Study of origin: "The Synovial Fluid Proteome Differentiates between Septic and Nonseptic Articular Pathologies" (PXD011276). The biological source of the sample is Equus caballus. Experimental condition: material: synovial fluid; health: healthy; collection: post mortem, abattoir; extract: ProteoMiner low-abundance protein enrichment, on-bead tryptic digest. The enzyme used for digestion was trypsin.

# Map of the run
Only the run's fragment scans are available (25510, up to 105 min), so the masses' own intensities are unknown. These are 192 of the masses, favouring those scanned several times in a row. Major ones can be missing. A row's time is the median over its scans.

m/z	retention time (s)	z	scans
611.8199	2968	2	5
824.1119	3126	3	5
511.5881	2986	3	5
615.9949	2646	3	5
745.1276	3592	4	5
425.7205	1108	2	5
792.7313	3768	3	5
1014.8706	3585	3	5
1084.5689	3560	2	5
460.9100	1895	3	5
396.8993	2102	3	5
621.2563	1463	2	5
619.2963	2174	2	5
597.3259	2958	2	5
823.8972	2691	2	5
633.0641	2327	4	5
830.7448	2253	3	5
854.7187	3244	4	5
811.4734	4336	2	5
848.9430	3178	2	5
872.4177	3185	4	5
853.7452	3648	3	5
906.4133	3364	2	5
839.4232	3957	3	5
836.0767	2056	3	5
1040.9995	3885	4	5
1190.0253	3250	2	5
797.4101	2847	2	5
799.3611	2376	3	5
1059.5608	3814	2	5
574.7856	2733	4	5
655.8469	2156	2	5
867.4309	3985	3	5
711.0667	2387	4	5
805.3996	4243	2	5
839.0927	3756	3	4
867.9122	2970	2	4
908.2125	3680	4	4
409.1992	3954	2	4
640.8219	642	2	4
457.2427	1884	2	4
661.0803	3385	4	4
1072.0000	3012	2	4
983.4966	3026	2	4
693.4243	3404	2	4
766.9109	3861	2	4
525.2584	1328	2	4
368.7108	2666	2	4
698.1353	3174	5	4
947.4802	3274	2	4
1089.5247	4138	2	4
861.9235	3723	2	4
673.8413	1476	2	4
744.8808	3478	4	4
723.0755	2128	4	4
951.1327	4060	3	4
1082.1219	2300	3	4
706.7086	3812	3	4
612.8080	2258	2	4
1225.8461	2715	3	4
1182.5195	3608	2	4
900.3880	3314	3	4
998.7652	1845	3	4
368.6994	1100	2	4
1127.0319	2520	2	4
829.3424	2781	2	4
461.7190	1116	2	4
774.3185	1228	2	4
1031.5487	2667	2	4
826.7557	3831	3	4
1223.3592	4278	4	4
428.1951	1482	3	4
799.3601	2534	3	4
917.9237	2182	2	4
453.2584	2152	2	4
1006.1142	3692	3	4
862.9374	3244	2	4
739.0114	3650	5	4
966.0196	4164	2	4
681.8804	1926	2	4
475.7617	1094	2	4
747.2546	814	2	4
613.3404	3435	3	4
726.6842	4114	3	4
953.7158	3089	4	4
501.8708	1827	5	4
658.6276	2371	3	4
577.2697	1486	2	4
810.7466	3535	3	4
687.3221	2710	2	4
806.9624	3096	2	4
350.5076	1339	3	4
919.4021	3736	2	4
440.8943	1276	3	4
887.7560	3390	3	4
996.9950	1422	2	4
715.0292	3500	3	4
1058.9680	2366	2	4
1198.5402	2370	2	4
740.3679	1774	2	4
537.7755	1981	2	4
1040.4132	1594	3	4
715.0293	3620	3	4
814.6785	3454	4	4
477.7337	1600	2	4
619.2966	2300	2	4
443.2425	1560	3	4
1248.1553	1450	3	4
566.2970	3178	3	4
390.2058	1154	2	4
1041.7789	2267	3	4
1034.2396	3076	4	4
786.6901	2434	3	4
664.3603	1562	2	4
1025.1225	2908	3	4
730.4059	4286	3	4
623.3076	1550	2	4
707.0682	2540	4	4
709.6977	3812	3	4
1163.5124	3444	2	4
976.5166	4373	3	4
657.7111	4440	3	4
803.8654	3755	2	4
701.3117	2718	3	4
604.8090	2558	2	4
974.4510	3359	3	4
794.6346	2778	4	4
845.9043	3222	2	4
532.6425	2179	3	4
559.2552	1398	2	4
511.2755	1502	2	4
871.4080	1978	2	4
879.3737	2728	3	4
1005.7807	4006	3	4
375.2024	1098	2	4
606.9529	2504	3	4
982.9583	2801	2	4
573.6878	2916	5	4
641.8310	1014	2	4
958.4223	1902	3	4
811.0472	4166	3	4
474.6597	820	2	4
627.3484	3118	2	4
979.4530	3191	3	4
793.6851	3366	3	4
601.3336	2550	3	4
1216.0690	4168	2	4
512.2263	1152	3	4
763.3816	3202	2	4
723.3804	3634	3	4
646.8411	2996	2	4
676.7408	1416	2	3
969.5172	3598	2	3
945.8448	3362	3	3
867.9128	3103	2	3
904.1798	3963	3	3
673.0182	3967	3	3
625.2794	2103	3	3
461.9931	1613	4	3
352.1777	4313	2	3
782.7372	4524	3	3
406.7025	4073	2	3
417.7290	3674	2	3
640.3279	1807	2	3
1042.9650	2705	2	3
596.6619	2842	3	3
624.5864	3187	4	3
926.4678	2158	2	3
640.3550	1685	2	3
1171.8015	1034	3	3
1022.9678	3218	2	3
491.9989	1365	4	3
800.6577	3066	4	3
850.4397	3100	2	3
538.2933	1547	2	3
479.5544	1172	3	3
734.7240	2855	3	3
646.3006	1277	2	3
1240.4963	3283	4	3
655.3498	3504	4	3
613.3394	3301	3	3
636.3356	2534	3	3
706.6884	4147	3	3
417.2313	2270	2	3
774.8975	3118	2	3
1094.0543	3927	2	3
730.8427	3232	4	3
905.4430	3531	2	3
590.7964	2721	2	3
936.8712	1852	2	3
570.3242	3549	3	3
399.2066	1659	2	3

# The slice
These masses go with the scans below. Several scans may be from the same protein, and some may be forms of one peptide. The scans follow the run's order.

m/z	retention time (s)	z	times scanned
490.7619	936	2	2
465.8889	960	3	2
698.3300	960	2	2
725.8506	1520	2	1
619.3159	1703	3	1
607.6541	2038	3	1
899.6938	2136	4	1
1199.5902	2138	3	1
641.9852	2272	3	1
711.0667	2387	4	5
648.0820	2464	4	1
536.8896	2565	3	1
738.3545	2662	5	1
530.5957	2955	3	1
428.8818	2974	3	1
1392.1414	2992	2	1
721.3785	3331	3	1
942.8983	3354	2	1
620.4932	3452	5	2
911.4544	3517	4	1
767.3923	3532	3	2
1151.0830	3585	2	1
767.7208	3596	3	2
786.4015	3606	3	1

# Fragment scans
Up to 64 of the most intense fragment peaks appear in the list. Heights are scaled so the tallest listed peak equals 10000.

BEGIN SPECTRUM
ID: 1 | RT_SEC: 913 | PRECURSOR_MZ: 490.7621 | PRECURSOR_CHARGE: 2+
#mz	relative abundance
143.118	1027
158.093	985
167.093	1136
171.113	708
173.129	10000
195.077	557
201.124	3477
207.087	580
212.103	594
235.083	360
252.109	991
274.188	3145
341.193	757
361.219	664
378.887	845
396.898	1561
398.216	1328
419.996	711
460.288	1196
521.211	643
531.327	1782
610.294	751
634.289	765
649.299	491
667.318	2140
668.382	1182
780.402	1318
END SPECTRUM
Peptide call: TVIGPDGH(+57.02)K
Conf.: favoured, 70%
From: Fibrinogen alpha chain (FGA, A0A3Q2HTG2), if the peptide is right
Marked peaks: int(IG-CO) (143.118), int(IG) (171.113), a2 (173.129), b2 (201.124), int(GH(+57.02)) (252.109), y2 (341.193), y3 (398.216), y5 (610.294), y6 (667.318), y7 (780.402)

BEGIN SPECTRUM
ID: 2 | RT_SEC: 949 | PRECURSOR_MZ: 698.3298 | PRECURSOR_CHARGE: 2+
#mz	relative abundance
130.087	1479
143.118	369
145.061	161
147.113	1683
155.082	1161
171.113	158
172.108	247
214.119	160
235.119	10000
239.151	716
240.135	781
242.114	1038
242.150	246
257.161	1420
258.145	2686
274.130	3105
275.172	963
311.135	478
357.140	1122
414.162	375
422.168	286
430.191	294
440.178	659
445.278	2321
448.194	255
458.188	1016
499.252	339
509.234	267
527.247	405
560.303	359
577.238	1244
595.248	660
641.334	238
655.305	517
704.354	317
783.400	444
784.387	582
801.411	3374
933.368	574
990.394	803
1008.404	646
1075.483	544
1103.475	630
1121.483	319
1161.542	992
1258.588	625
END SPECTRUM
Peptide call: HPGSSEPGSDGLQK
Conf.: secure, 99%
From: Fibrinogen alpha chain (FGA, A0A3Q2HTG2)
Marked peaks: y1-NH3 (130.087), int(GL-CO) (143.118), int(GS) (145.061), y1 (147.113), int(PG) (155.082), int(GL) (171.113), b2 (235.119), int(PGS) (242.114), int(LQ) (242.150), y2-H2O (257.161), y2-NH3 (258.145), b3-H2O (274.130), y2 (275.172), int(PGSD) (357.140), int(PGSDG) (414.162), y4 (445.278), b5-H2O (448.194), int(PGSSE) (458.188), int(PGSDGL) (527.247), y5 (560.303), b6-H2O (577.238), b6 (595.248), y7 (704.354), y8-H2O (783.400), y8-NH3 (784.387), y8 (801.411), b10-H2O (933.368), b11-H2O (990.394), b11 (1008.404), b12-H2O (1103.475), b12 (1121.483), y12 (1161.542), y13 (1258.588)

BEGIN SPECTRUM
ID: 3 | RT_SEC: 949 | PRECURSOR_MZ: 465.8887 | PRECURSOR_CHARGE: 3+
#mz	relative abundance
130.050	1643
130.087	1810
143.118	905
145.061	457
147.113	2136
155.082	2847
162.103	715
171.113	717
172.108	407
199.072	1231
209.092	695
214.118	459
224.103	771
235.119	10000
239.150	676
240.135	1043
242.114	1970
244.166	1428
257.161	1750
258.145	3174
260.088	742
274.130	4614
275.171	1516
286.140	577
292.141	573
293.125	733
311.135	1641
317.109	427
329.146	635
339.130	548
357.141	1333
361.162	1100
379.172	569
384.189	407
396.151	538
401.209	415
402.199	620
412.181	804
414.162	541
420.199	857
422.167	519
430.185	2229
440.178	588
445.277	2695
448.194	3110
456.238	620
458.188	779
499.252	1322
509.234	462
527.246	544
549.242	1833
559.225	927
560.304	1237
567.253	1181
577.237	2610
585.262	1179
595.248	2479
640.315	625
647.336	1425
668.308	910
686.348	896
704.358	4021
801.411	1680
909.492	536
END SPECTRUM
The same neutral mass as scan 2, at another charge and at about the same time. The peaks in common include scan 2's b2, b6, y1, y2, y4, y5, y7 and y8.
Peptide call: HPGSSEPGSDGLQK
Conf.: secure, 99%
From: Fibrinogen alpha chain (FGA, A0A3Q2HTG2)
Marked peaks: y1-NH3 (130.087), int(GL-CO) (143.118), int(GS) (145.061), y1 (147.113), int(PG) (155.082), int(GL) (171.113), int(PGS-H2O) (224.103), b2 (235.119), int(PGS) (242.114), y2-H2O (257.161), y2-NH3 (258.145), int(GSD) (260.088), b3-H2O (274.130), y2 (275.171), int(DGL) (286.140), b3 (292.141), int(GSDG) (317.109), int(PGSS) (329.146), int(PGSD) (357.141), b4-H2O (361.162), b4 (379.172), y8^2 (401.209), int(PGSDG) (414.162), y13^3 (420.199), y4 (445.277), b5-H2O (448.194), int(PGSSE) (458.188), int(PGSDGL) (527.246), y5 (560.304), a6 (567.253), b6-H2O (577.237), b6 (595.248), y6 (647.336), y7-H2O (686.348), y7 (704.358), y8 (801.411)

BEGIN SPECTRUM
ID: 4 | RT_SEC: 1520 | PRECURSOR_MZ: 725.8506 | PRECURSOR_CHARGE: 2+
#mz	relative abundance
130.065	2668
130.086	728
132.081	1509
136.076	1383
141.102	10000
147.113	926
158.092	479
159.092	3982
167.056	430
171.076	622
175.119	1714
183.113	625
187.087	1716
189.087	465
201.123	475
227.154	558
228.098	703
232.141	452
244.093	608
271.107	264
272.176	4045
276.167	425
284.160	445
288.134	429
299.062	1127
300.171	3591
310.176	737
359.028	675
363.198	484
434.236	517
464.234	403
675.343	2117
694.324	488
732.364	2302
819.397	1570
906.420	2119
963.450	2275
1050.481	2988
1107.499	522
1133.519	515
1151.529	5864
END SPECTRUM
Peptide call: IWTSGSSGPGSASTR
Conf.: secure, 99%
From: Fibrinogen alpha chain (FGA, A0A3Q2HTG2)
Marked peaks: y1-NH3 (158.092), Imm-W (159.092), int(TS-H2O) (171.076), y1 (175.119), int(TS) (189.087), a2 (272.176), y2 (276.167), int(WT) (288.134), b2 (300.171), y3 (363.198), y4 (434.236), y7 (675.343), y8 (732.364), y9 (819.397), y10 (906.420), y11 (963.450), y12 (1050.481), y13-H2O (1133.519), y13 (1151.529)

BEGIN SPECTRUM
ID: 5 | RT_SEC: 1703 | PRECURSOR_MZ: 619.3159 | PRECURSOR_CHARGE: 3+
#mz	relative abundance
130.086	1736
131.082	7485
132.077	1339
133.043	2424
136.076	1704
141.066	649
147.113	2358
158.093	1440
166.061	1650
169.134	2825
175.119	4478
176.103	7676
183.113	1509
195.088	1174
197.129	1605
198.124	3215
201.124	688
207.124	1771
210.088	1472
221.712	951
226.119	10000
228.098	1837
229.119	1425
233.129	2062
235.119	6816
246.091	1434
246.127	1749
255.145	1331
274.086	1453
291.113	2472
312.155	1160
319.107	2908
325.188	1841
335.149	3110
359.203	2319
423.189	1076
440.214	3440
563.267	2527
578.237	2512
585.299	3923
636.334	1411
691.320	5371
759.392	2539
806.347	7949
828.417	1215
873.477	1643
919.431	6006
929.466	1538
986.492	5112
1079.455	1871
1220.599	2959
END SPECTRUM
Peptide call: PQVDPVPHGTGSVPESPR
Conf.: secure, 99%
From: Fibrinogen alpha chain (FGA, A0A3Q2HTG2)
Marked peaks: y1-NH3 (158.093), y1 (175.119), a2 (198.124), b2 (226.119), y2-NH3 (255.145), int(VDP) (312.155), b3 (325.188), y3 (359.203), b4-NH3 (423.189), b4 (440.214), y5 (585.299), b6 (636.334), y8 (828.417), y9 (929.466), y10 (986.492), y12 (1220.599)

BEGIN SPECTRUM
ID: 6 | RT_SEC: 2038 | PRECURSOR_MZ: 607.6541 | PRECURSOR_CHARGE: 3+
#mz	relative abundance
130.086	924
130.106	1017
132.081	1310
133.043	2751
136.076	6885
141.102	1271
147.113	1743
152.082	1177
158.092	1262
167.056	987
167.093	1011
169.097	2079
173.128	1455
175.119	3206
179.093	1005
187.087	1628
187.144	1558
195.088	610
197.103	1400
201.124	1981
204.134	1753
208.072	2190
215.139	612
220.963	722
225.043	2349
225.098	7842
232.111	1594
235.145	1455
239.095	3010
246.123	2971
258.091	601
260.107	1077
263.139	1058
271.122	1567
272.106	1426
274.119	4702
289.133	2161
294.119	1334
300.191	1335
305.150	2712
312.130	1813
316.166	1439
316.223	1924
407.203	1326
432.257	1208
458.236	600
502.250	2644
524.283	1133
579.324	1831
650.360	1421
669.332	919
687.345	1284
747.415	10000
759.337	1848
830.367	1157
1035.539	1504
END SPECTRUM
Peptide call: SHSLVYVC(+57.02)KPAFIGSR
Conf.: secure, 99%
From: Dickkopf-related protein 3 (DKK3, F6WE78)
Marked peaks: Imm-C(cam) (133.043), Imm-Y (136.076), int(PA-CO) (141.102), y1-NH3 (158.092), int(PA) (169.097), int(SL-CO) (173.128), y1 (175.119), a2 (197.103), int(SL) (201.124), b2 (225.098), int(VC(+57.02)-CO) (232.111), int(VY-CO) (235.145), int(VC(+57.02)) (260.107), int(VY) (263.139), int(C(+57.02)K) (289.133), b3-H2O (294.119), int(SLV) (300.191), b3 (312.130), int(PAF) (316.166), b4-H2O (407.203), y4 (432.257), b5 (524.283), y5 (579.324), y6 (650.360), b6-H2O (669.332), b6 (687.345), y7 (747.415), y9 (1035.539)

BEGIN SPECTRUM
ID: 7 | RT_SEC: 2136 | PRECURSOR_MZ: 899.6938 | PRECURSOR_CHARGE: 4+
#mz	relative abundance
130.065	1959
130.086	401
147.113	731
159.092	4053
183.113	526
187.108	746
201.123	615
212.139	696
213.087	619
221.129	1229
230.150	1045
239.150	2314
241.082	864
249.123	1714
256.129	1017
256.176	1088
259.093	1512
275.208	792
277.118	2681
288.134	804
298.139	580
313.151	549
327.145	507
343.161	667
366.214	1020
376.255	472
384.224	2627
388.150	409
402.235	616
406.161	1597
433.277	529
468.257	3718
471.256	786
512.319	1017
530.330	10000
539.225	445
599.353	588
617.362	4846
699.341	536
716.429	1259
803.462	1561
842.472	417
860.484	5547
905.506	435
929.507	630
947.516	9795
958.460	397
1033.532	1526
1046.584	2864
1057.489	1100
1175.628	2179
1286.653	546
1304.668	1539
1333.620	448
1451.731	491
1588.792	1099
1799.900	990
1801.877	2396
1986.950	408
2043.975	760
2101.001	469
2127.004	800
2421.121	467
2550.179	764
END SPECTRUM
Peptide call: VRPDSSGHGNTRPINPDWGTFEEVSGSVSPGTKK
Conf.: secure, 99%
From: Fibrinogen alpha chain (FGA, A0A3Q2HTG2)
Marked peaks: y1-NH3 (130.086), y1 (147.113), Imm-W (159.092), int(VS) (187.108), int(TK-H2O) (212.139), int(PD) (213.087), int(TF-CO) (221.129), int(TK) (230.150), b2-NH3 (239.150), int(EE-H2O) (241.082), int(TF) (249.123), int(PGT) (256.129), b2 (256.176), int(EE) (259.093), y2 (275.208), int(FE) (277.118), b6-NH3^2 (313.151), int(SPGT) (343.161), y3 (376.255), int(PGTK) (384.224), int(FEE-H2O) (388.150), y8^2 (402.235), int(FEE) (406.161), y4 (433.277), b4 (468.257), y5-H2O (512.319), y5 (530.330), y6-H2O (599.353), y6 (617.362), b7 (699.341), y7 (716.429), y8 (803.462), y9-H2O (842.472), y9 (860.484), y10-H2O (929.507), y10 (947.516), y11 (1046.584), y12 (1175.628), y13-H2O (1286.653), y13 (1304.668), y14 (1451.731), b15 (1588.792), b18 (1986.950), b19 (2043.975), b20-H2O (2127.004), b22 (2421.121), b23 (2550.179)

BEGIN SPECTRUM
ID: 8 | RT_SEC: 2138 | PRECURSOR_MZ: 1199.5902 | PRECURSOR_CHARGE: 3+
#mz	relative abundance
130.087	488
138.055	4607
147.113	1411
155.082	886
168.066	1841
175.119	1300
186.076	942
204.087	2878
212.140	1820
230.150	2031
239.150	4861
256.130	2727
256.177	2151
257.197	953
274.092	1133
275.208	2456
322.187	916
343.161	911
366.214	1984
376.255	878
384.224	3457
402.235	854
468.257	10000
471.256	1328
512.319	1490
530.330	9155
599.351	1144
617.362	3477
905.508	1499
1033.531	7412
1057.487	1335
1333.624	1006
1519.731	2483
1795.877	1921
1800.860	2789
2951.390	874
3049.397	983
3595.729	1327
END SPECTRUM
Peptide call: VRPDSSGHGNTRPINPDWGTFEEVSGSVSPGTKK selected as M+1
Conf.: probable, 90%
From: Fibrinogen alpha chain (FGA, A0A3Q2HTG2)
Marked peaks: y1-NH3 (130.087), y1 (147.113), int(PG) (155.082), int(TK-H2O) (212.140), int(TK) (230.150), b2-NH3 (239.150), int(PGT) (256.130), b2 (256.177), y2-H2O (257.197), y2 (275.208), int(SPGT) (343.161), y3 (376.255), int(PGTK) (384.224), y8^2 (402.235), b4 (468.257), y5-H2O (512.319), y5 (530.330), y6-H2O (599.351), y6 (617.362), y17 (1795.877), b17 (1800.860), b29-NH3 (3049.397), p (3595.729)

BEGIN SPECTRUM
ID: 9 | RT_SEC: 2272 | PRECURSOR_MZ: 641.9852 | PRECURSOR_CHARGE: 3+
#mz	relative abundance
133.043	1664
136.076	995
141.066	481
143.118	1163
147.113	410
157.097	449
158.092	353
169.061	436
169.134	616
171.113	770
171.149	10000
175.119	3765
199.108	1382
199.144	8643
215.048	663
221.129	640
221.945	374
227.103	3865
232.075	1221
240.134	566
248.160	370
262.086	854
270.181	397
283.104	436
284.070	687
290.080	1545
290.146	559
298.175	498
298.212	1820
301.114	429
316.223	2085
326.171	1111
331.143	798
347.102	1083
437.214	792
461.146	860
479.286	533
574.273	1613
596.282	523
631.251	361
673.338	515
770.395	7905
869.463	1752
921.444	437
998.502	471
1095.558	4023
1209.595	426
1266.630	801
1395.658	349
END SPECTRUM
Peptide call: VVVAC(+57.02)EGNPEVPVHFDR
Conf.: secure, 99%
From: Ribonuclease 4 (RNASE4, W0UVF5)
Marked peaks: Imm-C(cam) (133.043), int(VA-CO) (143.118), y1-NH3 (158.092), int(VA) (171.113), a2 (171.149), y1 (175.119), int(PE-CO) (199.108), b2 (199.144), int(PE) (227.103), int(AC(+57.02)) (232.075), int(C(+57.02)E-CO) (262.086), int(VVA) (270.181), int(EGN-H2O) (283.104), int(C(+57.02)E) (290.080), y2 (290.146), b3 (298.212), int(EGN) (301.114), int(PEV) (326.171), int(VAC(+57.02)) (331.143), int(C(+57.02)EG) (347.102), y3 (437.214), int(C(+57.02)EGN) (461.146), y4 (574.273), int(PVHFD) (596.282), y5 (673.338), y6 (770.395), y7 (869.463), y8 (998.502), y9 (1095.558), y10 (1209.595), y11 (1266.630), y12 (1395.658)

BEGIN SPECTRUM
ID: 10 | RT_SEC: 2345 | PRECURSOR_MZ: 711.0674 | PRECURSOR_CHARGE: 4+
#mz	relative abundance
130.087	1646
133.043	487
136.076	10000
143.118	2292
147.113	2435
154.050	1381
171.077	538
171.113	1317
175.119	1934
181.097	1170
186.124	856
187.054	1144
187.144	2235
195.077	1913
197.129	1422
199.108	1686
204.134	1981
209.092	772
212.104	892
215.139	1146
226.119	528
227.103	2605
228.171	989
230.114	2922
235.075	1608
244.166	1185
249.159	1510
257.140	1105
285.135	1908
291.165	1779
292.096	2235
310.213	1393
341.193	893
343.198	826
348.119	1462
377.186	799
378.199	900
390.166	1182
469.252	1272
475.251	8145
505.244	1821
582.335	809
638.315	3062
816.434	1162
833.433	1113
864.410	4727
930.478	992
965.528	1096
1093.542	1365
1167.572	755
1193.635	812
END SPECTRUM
Peptide call: TQSM(+15.99)GLGSDGFTDSHHFGVPEYPSSGK
Conf.: probable, 90%
From: Fibrinogen alpha chain (FGA, A0A3Q2HTG2)
Marked peaks: y1-NH3 (130.087), Imm-Y (136.076), int(GL-CO) (143.118), y1 (147.113), int(GL) (171.113), y2-H2O (186.124), int(VP) (197.129), int(PE-CO) (199.108), y2 (204.134), int(PE-H2O) (209.092), b2-H2O (212.104), int(PE) (227.103), b2 (230.114), int(SM(+15.99)) (235.075), int(HF-CO) (257.140), int(HF) (285.135), y3 (291.165), int(SM(+15.99)G) (292.096), y4 (378.199), int(PEY) (390.166), y5 (475.251), y6 (638.315), y8 (864.410), y11 (1167.572)

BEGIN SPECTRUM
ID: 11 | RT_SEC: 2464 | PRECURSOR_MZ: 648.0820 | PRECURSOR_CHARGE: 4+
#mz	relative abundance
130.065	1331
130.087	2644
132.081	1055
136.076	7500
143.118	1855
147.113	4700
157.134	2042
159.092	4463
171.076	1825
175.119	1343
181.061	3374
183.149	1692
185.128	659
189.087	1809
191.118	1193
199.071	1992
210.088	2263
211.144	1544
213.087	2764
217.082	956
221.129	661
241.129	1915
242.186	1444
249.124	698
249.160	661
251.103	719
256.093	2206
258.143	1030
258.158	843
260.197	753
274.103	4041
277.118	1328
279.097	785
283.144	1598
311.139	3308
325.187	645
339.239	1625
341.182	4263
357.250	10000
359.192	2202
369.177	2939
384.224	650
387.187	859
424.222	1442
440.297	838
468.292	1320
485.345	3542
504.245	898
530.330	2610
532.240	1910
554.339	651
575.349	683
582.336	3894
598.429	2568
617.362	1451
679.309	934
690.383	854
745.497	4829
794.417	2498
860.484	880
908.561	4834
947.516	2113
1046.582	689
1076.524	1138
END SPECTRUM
Relative to scan 7, the neutral mass is about 1006.45 Da lighter. The peaks in common include scan 7's y1, y5, y6, y9, y10 and y11. Shifted by that mass: that scan's b15 to 582.336 (b5 here).
Peptide call: TRPINPDWGTFEEVSGSVSPGTKK
Conf.: probable, 90%
From: Fibrinogen alpha chain (FGA, A0A3Q2HTG2)
Marked peaks: y1-NH3 (130.087), y1 (147.113), Imm-W (159.092), b2-NH3 (241.129), b2 (258.158), int(PIN) (325.187), int(VSPG) (341.182), int(PGTK) (384.224), a4 (440.297), b4 (468.292), y5 (530.330), a5 (554.339), b5 (582.336), y6 (617.362), b7 (794.417), y9 (860.484), y10 (947.516), y11 (1046.582)

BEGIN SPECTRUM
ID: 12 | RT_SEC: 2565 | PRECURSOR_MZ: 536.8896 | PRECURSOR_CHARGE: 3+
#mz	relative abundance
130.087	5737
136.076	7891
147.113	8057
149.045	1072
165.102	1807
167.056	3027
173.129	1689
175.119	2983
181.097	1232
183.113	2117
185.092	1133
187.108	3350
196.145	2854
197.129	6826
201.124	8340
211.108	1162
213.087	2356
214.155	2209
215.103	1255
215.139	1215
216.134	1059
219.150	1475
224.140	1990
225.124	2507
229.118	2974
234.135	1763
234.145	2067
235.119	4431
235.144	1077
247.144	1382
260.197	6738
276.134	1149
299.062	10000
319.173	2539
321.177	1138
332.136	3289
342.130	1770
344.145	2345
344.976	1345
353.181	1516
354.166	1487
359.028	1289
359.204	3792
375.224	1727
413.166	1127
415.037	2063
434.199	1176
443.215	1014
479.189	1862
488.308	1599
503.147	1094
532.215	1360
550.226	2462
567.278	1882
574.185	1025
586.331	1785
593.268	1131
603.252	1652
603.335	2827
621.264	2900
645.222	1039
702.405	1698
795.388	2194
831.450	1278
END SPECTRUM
Peptide call: HPDEAAFFDSFSSK, carrying an aluminium ion in place of three protons (+23.958 Da) at an undetermined site
Conf.: probable, 90%
From: Fibrinogen alpha chain (FGA, A0A3Q2HTG2)
Marked peaks: y1-NH3 (130.087), y1 (147.113), y2-H2O (216.134), y2 (234.145), b2 (235.119), y3 (321.177), b3-H2O (332.136), b4 (503.147), b5 (574.185), b6 (645.222)

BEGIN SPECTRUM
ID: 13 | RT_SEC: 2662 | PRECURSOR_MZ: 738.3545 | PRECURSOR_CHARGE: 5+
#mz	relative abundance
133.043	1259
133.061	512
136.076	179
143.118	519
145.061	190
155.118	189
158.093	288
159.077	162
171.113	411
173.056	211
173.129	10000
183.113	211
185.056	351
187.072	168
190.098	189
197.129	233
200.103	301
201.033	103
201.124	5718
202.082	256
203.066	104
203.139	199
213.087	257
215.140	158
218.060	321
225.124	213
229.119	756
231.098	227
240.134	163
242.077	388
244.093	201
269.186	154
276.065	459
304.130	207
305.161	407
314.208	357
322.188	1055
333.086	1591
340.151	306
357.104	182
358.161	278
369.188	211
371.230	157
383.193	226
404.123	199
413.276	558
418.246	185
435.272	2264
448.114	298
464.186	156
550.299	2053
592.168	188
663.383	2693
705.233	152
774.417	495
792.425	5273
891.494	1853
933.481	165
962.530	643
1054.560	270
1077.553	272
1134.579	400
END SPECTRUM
Peptide call: TVIGPDGHKEVTKEVVNSEDGSDC(+57.02)GDAVELDLFR
Conf.: probable, 90%
From: Fibrinogen alpha chain (FGA, A0A3Q2HTG2)
Marked peaks: Imm-C(cam) (133.043), int(IG-CO) (143.118), int(GS) (145.061), y1-NH3 (158.093), int(DA-CO) (159.077), int(IG) (171.113), int(DG) (173.056), a2 (173.129), b2-H2O (183.113), int(SD-H2O) (185.056), int(DA) (187.072), b2 (201.124), int(NS) (202.082), int(SD) (203.066), int(PD) (213.087), int(C(+57.02)G) (218.060), int(EV) (229.119), int(GDA) (244.093), int(DC(+57.02)) (276.065), y2-NH3 (305.161), b3 (314.208), y2 (322.188), int(DC(+57.02)G) (333.086), int(ELD-H2O) (340.151), int(ELD) (358.161), b4 (371.230), int(IGPD) (383.193), int(C(+57.02)GDA) (404.123), y3-NH3 (418.246), y3 (435.272), int(DC(+57.02)GD) (448.114), y4 (550.299), y5 (663.383), y6-H2O (774.417), y6 (792.425), y7 (891.494), y8 (962.530), y9 (1077.553), y10 (1134.579)

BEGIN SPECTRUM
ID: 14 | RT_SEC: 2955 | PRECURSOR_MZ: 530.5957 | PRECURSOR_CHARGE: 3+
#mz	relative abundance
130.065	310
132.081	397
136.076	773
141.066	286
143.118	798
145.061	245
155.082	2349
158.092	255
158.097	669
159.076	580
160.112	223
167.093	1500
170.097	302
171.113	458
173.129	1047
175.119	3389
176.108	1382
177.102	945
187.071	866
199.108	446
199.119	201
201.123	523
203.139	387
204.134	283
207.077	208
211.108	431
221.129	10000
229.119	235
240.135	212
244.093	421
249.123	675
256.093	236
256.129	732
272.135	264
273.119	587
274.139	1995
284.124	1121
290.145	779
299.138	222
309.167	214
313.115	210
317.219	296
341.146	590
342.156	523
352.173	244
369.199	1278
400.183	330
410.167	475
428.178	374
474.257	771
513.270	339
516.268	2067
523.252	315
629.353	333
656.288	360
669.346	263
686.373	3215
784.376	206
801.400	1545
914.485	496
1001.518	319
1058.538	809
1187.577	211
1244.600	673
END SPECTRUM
Peptide call: TFPGEGSLDGLFH(+57.02)R
Conf.: probable, 90%
From: Fibrinogen alpha chain (FGA, A0A3Q2HTG2)
Marked peaks: int(GL-CO) (143.118), int(GS) (145.061), int(PG) (155.082), y1-NH3 (158.092), int(GE-CO) (159.076), int(GL) (171.113), int(SL-CO) (173.129), y1 (175.119), int(GE) (187.071), int(SL) (201.123), a2 (221.129), int(LD) (229.119), int(GEG) (244.093), b2 (249.123), int(PGE) (284.124), int(PGEG) (341.146), int(FH(+57.02)) (342.156), y2-NH3 (352.173), y2 (369.199), int(PGEGS) (428.178), y3 (516.268), y4 (629.353), y5-NH3 (669.346), y5 (686.373), y6-NH3 (784.376), y6 (801.400), y7 (914.485), y8 (1001.518), y9 (1058.538), y10 (1187.577), y11 (1244.600)

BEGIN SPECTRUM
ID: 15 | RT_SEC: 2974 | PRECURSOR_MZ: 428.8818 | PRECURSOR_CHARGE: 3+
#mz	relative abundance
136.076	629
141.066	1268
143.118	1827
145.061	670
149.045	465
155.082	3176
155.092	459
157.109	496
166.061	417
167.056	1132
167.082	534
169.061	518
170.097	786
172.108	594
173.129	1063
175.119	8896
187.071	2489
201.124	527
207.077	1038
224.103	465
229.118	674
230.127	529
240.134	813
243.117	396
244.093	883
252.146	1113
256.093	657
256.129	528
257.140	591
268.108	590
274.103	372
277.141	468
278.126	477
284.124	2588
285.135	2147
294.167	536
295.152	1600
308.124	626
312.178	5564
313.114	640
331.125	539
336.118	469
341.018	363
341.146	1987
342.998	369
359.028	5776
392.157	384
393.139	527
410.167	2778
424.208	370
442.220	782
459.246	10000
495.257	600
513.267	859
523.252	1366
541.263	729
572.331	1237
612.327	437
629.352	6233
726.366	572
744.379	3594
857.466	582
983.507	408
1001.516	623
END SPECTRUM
Peptide call: PGEGSLDGLFHR
Conf.: secure, 99%
From: Fibrinogen alpha chain (FGA, A0A3Q2HTG2)
Marked peaks: int(GS) (145.061), b2 (155.082), y1-H2O (157.109), int(GE-H2O) (169.061), int(SL-CO) (173.129), y1 (175.119), int(GE) (187.071), int(SL) (201.124), int(LD) (229.118), y3^2 (230.127), int(GEG) (244.093), int(EGS-H2O) (256.093), a3 (256.129), int(FH-CO) (257.140), int(EGS) (274.103), b3 (284.124), int(FH) (285.135), y2-H2O (294.167), y2-NH3 (295.152), y2 (312.178), int(GEGS) (331.125), b4 (341.146), b5-H2O (410.167), y3-NH3 (442.220), y3 (459.246), a6 (513.267), b6-H2O (523.252), b6 (541.263), y4 (572.331), y5-NH3 (612.327), y5 (629.352), y6-H2O (726.366), y6 (744.379), y7 (857.466), y9-H2O (983.507), y9 (1001.516)

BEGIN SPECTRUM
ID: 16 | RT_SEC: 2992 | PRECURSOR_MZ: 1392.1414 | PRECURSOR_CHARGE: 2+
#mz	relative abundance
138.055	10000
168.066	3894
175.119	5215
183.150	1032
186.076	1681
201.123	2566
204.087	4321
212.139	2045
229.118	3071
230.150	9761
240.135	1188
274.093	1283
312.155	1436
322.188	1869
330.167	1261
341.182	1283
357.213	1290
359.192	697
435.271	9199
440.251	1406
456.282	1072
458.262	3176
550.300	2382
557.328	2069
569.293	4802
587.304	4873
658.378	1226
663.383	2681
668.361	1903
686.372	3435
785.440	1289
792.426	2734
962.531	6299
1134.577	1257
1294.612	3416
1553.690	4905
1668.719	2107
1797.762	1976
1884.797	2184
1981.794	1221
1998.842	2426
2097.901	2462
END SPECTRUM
Relative to scan 13, this peptide measures about 904.47 Da lighter. Recurring here: scan 13's y2, y3, y4, y5, y6, y8 and y10.
Peptide call: EVTKEVVNSEDGSDC(+57.02)GDAVELDLFR
Conf.: secure, 99%
From: Fibrinogen alpha chain (FGA, A0A3Q2HTG2)
Marked peaks: y1 (175.119), a2 (201.123), int(TK-H2O) (212.139), b2 (229.118), int(TK) (230.150), b3-H2O (312.155), y2 (322.188), b3 (330.167), int(TKE-H2O) (341.182), int(KEV) (357.213), int(TKE) (359.192), y3 (435.271), b4-H2O (440.251), int(KEVV) (456.282), b4 (458.262), y4 (550.300), b5-H2O (569.293), b5 (587.304), a6 (658.378), y5 (663.383), b6-H2O (668.361), b6 (686.372), b7 (785.440), y6 (792.426), y8 (962.531), y10 (1134.577), y11 (1294.612), y14 (1553.690), y15 (1668.719), y16 (1797.762), y17 (1884.797), y18-NH3 (1981.794), y18 (1998.842), y19 (2097.901)

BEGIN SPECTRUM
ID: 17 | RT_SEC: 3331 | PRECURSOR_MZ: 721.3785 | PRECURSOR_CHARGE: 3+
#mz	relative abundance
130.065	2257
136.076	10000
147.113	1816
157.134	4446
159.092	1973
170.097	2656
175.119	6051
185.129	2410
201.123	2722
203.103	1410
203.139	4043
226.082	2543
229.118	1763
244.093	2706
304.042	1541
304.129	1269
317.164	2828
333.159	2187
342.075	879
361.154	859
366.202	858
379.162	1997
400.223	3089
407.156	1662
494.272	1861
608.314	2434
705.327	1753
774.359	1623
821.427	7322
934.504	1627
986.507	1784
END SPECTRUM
Peptide call: LAGYMHTLVQNLVNNGYVR
Conf.: probable, 90%
From: Phosphatidylcholine-sterol acyltransferase (LCAT, F6ZJP9)
Marked peaks: Imm-Y (136.076), a2 (157.134), y1 (175.119), b2 (185.129), y4 (494.272), y5 (608.314), y6-NH3 (705.327), b7 (774.359), y7 (821.427), y8 (934.504), b9 (986.507)

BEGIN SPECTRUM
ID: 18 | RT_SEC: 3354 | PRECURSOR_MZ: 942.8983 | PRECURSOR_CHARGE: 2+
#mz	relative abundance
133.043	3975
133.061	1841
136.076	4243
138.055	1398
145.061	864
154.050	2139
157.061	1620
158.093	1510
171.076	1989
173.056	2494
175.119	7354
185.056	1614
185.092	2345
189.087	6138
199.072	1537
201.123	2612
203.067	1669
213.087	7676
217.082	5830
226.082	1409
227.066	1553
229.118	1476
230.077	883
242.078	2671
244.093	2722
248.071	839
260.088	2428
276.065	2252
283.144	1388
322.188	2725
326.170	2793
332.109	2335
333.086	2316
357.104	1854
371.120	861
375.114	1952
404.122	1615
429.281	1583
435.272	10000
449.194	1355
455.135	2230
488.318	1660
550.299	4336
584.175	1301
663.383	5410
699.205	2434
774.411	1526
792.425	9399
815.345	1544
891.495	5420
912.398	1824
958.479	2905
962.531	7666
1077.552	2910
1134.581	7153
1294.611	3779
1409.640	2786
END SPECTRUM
Compared with scan 16, the neutral mass is about 898.49 Da lighter. Recurring here: that scan's y2, y3, y4, y5, y6, y8, y10 and y11.
Peptide call: SEDGSDC(+57.02)GDAVELDLFR
Conf.: secure, 99%
From: Fibrinogen alpha chain (FGA, A0A3Q2HTG2)
Marked peaks: Imm-C(cam) (133.043), int(GS) (145.061), y1-NH3 (158.093), int(DG) (173.056), y1 (175.119), int(SD-H2O) (185.056), a2 (189.087), b2-H2O (199.072), int(VE-CO) (201.123), int(SD) (203.067), b2 (217.082), int(VE) (229.118), int(DGS-H2O) (242.078), int(GDA) (244.093), int(DC(+57.02)-CO) (248.071), int(DGS) (260.088), int(DC(+57.02)) (276.065), y2 (322.188), b3 (332.109), int(DC(+57.02)G) (333.086), b4-H2O (371.120), int(DGSD) (375.114), int(C(+57.02)GDA) (404.122), y3 (435.272), y4 (550.299), y5 (663.383), y6-H2O (774.411), y6 (792.425), y7 (891.495), y8 (962.531), y9 (1077.552), y10 (1134.581), y11 (1294.611), y12 (1409.640)

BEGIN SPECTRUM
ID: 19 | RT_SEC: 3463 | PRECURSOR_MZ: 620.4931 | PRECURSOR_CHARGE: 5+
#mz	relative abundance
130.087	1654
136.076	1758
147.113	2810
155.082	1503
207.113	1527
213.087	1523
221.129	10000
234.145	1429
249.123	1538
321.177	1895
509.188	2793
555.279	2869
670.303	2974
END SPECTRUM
Relative to scan 12, this peptide measures about 1489.78 Da heavier. The peaks in common include that scan's y1, y2 and y3.
Peptide call: TFPGEGSLDGLFHRHPDEAAFFDSFSSK
Conf.: uncertain, 60%
From: Fibrinogen alpha chain (FGA, A0A3Q2HTG2), if the peptide is right
Marked peaks: y1-NH3 (130.087), y1 (147.113), int(PG) (155.082), int(PD) (213.087), a2 (221.129), y2 (234.145), b2 (249.123), y3 (321.177), y5 (555.279), y6 (670.303)

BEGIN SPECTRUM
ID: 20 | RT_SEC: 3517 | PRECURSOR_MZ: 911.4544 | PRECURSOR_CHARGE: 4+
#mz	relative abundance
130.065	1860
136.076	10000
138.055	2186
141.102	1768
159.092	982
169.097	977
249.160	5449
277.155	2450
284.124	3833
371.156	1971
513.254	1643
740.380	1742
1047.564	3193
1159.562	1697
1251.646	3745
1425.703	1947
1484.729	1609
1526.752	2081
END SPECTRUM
Peptide call: YLESLDLSHNGLAALPADSFTSSPLSDVNLSHNR selected as M+2
Conf.: uncertain, 60%
From: Tsukushi (TSKU, A0A9L0RWP6), if the peptide is right
Marked peaks: Imm-Y (136.076), int(PA-CO) (141.102), int(PA) (169.097), a2 (249.160), b2 (277.155), int(PAD) (284.124), int(PADS) (371.156), y4 (513.254), y6 (740.380), y11 (1251.646), y13 (1425.703), b14 (1484.729), y14 (1526.752)

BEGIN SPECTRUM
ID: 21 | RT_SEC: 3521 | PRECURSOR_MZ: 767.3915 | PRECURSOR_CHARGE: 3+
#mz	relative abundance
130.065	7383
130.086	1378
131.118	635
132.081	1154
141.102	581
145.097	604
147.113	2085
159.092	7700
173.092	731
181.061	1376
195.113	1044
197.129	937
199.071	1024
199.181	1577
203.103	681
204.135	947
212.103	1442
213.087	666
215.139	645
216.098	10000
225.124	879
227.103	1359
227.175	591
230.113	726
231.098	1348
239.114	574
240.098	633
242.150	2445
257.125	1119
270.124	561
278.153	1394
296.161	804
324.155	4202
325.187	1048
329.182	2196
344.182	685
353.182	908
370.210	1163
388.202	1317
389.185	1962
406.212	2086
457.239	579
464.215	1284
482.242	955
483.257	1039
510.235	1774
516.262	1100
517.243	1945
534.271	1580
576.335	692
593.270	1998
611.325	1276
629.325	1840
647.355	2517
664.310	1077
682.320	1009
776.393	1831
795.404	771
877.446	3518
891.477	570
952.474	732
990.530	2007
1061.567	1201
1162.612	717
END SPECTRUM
Peptide call: SQLQTAPPEWTALTEIQQMK
Conf.: secure, 99%
From: Fibrinogen alpha chain (FGA, A0A3Q2HTG2)
Marked peaks: y1-NH3 (130.086), int(TA-CO) (145.097), y1 (147.113), Imm-W (159.092), int(TA) (173.092), int(PP) (195.113), int(LT-H2O) (197.129), b2-NH3 (199.071), int(TE-CO) (203.103), int(QT-H2O) (212.103), int(TE-H2O) (213.087), int(LT) (215.139), b2 (216.098), int(PE) (227.103), int(QT) (230.113), int(TE) (231.098), int(QL) (242.150), int(QQ) (257.125), y2 (278.153), int(PPE) (324.155), b3 (329.182), int(LTE) (344.182), int(QLQ) (370.210), y3-H2O (388.202), y3-NH3 (389.185), y3 (406.212), b4 (457.239), int(PPEW) (510.235), y4-H2O (516.262), y4-NH3 (517.243), y4 (534.271), b6 (629.325), y5 (647.355), int(PPEWTA) (682.320), y6 (776.393), y7 (877.446), b9 (952.474), y8 (990.530), y9 (1061.567), y10 (1162.612)

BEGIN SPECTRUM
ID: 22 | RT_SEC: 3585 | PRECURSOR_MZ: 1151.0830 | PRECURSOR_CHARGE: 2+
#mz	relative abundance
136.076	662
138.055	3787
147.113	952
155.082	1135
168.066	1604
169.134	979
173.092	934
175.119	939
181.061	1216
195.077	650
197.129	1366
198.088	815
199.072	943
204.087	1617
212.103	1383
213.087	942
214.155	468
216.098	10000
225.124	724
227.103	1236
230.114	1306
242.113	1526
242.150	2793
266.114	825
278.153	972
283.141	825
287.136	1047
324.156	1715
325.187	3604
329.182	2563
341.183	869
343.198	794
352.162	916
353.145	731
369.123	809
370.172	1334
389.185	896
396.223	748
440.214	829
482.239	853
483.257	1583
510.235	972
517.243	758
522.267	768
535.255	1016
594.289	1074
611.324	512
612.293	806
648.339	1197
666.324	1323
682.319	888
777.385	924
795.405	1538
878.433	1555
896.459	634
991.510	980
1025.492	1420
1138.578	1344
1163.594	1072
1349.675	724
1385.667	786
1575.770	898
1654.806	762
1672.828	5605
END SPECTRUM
Relative to scan 21, the neutral mass is about 1.00 Da heavier. Shared peaks include scan 21's b2, b3, y1 and y2. Shifted by that mass: that scan's y5 to 648.339, y6 to 777.385, y7 to 878.433, y8 to 991.510, y10 to 1163.594.
Peptide call: SQLQTAPPEWTALTEIQ(+0.98)QMK
Conf.: uncertain, 55%
Next best: SQLQTAPPEWTALTEIQQ(+0.98)MK (outside chance, 35%)
From: Fibrinogen alpha chain (FGA, A0A3Q2HTG2)
Marked peaks for the first candidate: y1 (147.113), int(TA-H2O) (155.082), int(TA) (173.092), b2-H2O (198.088), b2-NH3 (199.072), int(QT-H2O) (212.103), int(QL-CO) (214.155), b2 (216.098), int(PE) (227.103), int(QT) (230.114), int(QL) (242.150), y2 (278.153), int(PPE) (324.156), int(LQT-H2O) (325.187), b3 (329.182), int(LQT) (343.198), y3-NH3 (389.185), b4-NH3 (440.214), int(PPEW) (510.235), y4-H2O (517.243), y4 (535.255), y5 (648.339), int(PPEWTA) (682.319), y6 (777.385), y7 (878.433), y8 (991.510), y10 (1163.594), y11 (1349.675), y13 (1575.770), y14-H2O (1654.806), y14 (1672.828)

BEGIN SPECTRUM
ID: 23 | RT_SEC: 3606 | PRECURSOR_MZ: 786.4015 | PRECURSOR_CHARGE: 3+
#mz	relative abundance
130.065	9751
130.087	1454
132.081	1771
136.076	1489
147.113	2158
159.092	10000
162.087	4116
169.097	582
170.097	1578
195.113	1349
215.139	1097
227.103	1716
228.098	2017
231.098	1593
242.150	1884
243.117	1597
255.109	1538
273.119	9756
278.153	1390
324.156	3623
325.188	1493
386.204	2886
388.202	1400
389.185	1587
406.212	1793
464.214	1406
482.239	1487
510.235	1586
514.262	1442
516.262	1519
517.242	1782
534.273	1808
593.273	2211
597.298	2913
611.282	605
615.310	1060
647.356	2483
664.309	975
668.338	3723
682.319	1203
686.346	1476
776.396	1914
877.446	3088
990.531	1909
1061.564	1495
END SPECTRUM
Relative to scan 21, this peptide measures about 57.03 Da heavier. The peaks in common include scan 21's y2, y3, y4, y5, y6, y7, y8 and y9. Shifted by that mass: scan 21's b3 to 386.204, b4 to 514.262, b6 to 686.346.
Peptide call: (+57.02)-SQLQTAPPEWTALTEIQQMK
Conf.: favoured, 75%
From: Fibrinogen alpha chain (FGA, A0A3Q2HTG2), if the peptide is right
Marked peaks: y1-NH3 (130.087), y1 (147.113), Imm-W (159.092), int(AP) (169.097), int(PP) (195.113), int(LT) (215.139), int(PE) (227.103), int(TE) (231.098), int(QL) (242.150), b2-H2O (255.109), b2 (273.119), y2 (278.153), int(PPE) (324.156), b3 (386.204), y3-H2O (388.202), y3-NH3 (389.185), y3 (406.212), int(PPEW) (510.235), b4 (514.262), y4-H2O (516.262), y4-NH3 (517.242), y4 (534.273), b5-H2O (597.298), int(PPEWT) (611.282), b5 (615.310), y5 (647.356), b6-H2O (668.338), int(PPEWTA) (682.319), b6 (686.346), y6 (776.396), y7 (877.446), y8 (990.531), y9 (1061.564)

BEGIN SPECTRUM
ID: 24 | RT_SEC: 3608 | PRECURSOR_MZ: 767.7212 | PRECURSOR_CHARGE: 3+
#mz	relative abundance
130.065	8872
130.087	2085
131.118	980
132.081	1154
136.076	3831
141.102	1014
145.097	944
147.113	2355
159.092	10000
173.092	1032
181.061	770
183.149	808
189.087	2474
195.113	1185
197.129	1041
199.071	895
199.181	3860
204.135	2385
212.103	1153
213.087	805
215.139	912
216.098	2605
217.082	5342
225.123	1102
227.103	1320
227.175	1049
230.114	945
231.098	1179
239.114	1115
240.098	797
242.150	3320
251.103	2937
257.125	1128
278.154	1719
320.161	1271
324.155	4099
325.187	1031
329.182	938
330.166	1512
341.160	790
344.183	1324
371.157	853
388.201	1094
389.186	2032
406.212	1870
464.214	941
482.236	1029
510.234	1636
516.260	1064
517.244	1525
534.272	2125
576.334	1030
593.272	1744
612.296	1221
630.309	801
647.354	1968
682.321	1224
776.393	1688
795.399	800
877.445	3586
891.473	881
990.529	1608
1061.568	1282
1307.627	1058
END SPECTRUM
Relative to scan 21, the neutral mass is about 0.99 Da heavier. The peaks in common include that scan's y2, y3, y4, y5, y6, y7, y8 and y9. Moved by the same mass: that scan's b2 to 217.082, b3 to 330.166, b6 to 630.309.
Peptide call: SQ(+0.98)LQTAPPEWTALTEIQQMK
Conf.: favoured, 70%
Next best: SQLQ(+0.98)TAPPEWTALTEIQQMK (outside chance, 25%)
From: Fibrinogen alpha chain (FGA, A0A3Q2HTG2)
Marked peaks for the first candidate: y1-NH3 (130.087), y1 (147.113), Imm-W (159.092), a2 (189.087), b2-H2O (199.071), b2 (217.082), y2 (278.154), int(PPE) (324.155), b3 (330.166), int(LTE) (344.183), y3-H2O (388.201), y3-NH3 (389.186), y3 (406.212), int(PPEW) (510.234), y4-H2O (516.260), y4-NH3 (517.244), y4 (534.272), b6-H2O (612.296), b6 (630.309), y5 (647.354), int(PPEWTA) (682.321), y6 (776.393), y7 (877.445), y8 (990.529), y9 (1061.568)

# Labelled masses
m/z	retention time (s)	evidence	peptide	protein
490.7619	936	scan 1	TVIGPDGH(+57.02)K (uncertain)	FGA, if the peptide is right
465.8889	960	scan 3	HPGSSEPGSDGLQK	FGA
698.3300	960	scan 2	HPGSSEPGSDGLQK	FGA
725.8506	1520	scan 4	IWTSGSSGPGSASTR	FGA
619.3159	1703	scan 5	PQVDPVPHGTGSVPESPR	FGA
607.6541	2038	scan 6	SHSLVYVC(+57.02)KPAFIGSR	DKK3
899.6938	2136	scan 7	VRPDSSGHGNTRPINPDWGTFEEVSGSVSPGTKK	FGA
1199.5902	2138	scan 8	VRPDSSGHGNTRPINPDWGTFEEVSGSVSPGTKK selected as M+1	FGA
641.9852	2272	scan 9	VVVAC(+57.02)EGNPEVPVHFDR	RNASE4
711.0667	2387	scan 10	TQSM(+15.99)GLGSDGFTDSHHFGVPEYPSSGK	FGA
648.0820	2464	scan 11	TRPINPDWGTFEEVSGSVSPGTKK	FGA
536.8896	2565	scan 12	HPDEAAFFDSFSSK plus an aluminium ion in place of three protons (+23.958 Da), site not determined	FGA
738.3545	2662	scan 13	TVIGPDGHKEVTKEVVNSEDGSDC(+57.02)GDAVELDLFR	FGA
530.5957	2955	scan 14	TFPGEGSLDGLFH(+57.02)R	FGA
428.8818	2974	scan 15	PGEGSLDGLFHR	FGA
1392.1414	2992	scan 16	EVTKEVVNSEDGSDC(+57.02)GDAVELDLFR	FGA
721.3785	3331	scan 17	LAGYMHTLVQNLVNNGYVR	LCAT
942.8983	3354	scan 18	SEDGSDC(+57.02)GDAVELDLFR	FGA
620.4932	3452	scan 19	TFPGEGSLDGLFHRHPDEAAFFDSFSSK (uncertain)	FGA, if the peptide is right
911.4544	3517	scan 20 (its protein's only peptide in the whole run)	YLESLDLSHNGLAALPADSFTSSPLSDVNLSHNR selected as M+2 (uncertain)	TSKU, if the peptide is right (rests on one peptide)
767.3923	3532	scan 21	SQLQTAPPEWTALTEIQQMK	FGA
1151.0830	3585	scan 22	SQLQTAPPEWTALTEIQ(+0.98)QMK (site uncertain)	FGA
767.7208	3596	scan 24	SQ(+0.98)LQTAPPEWTALTEIQQMK (site uncertain)	FGA
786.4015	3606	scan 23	(+57.02)-SQLQTAPPEWTALTEIQQMK (uncertain)	FGA, if the peptide is right

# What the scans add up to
- Scans 2, 3, 4, 5, 7, 8, 10, 11, 12, 13, 14, 15, 16, 18, 21, 22 and 24: 13 peptides of Fibrinogen alpha chain (FGA, A0A3Q2HTG2). These scans cover residues 236-255, 267-284, 397-411, 451-464, 499-532 and 574-662 of its 733 residues. Scans 1, 19 and 23 may belong here too.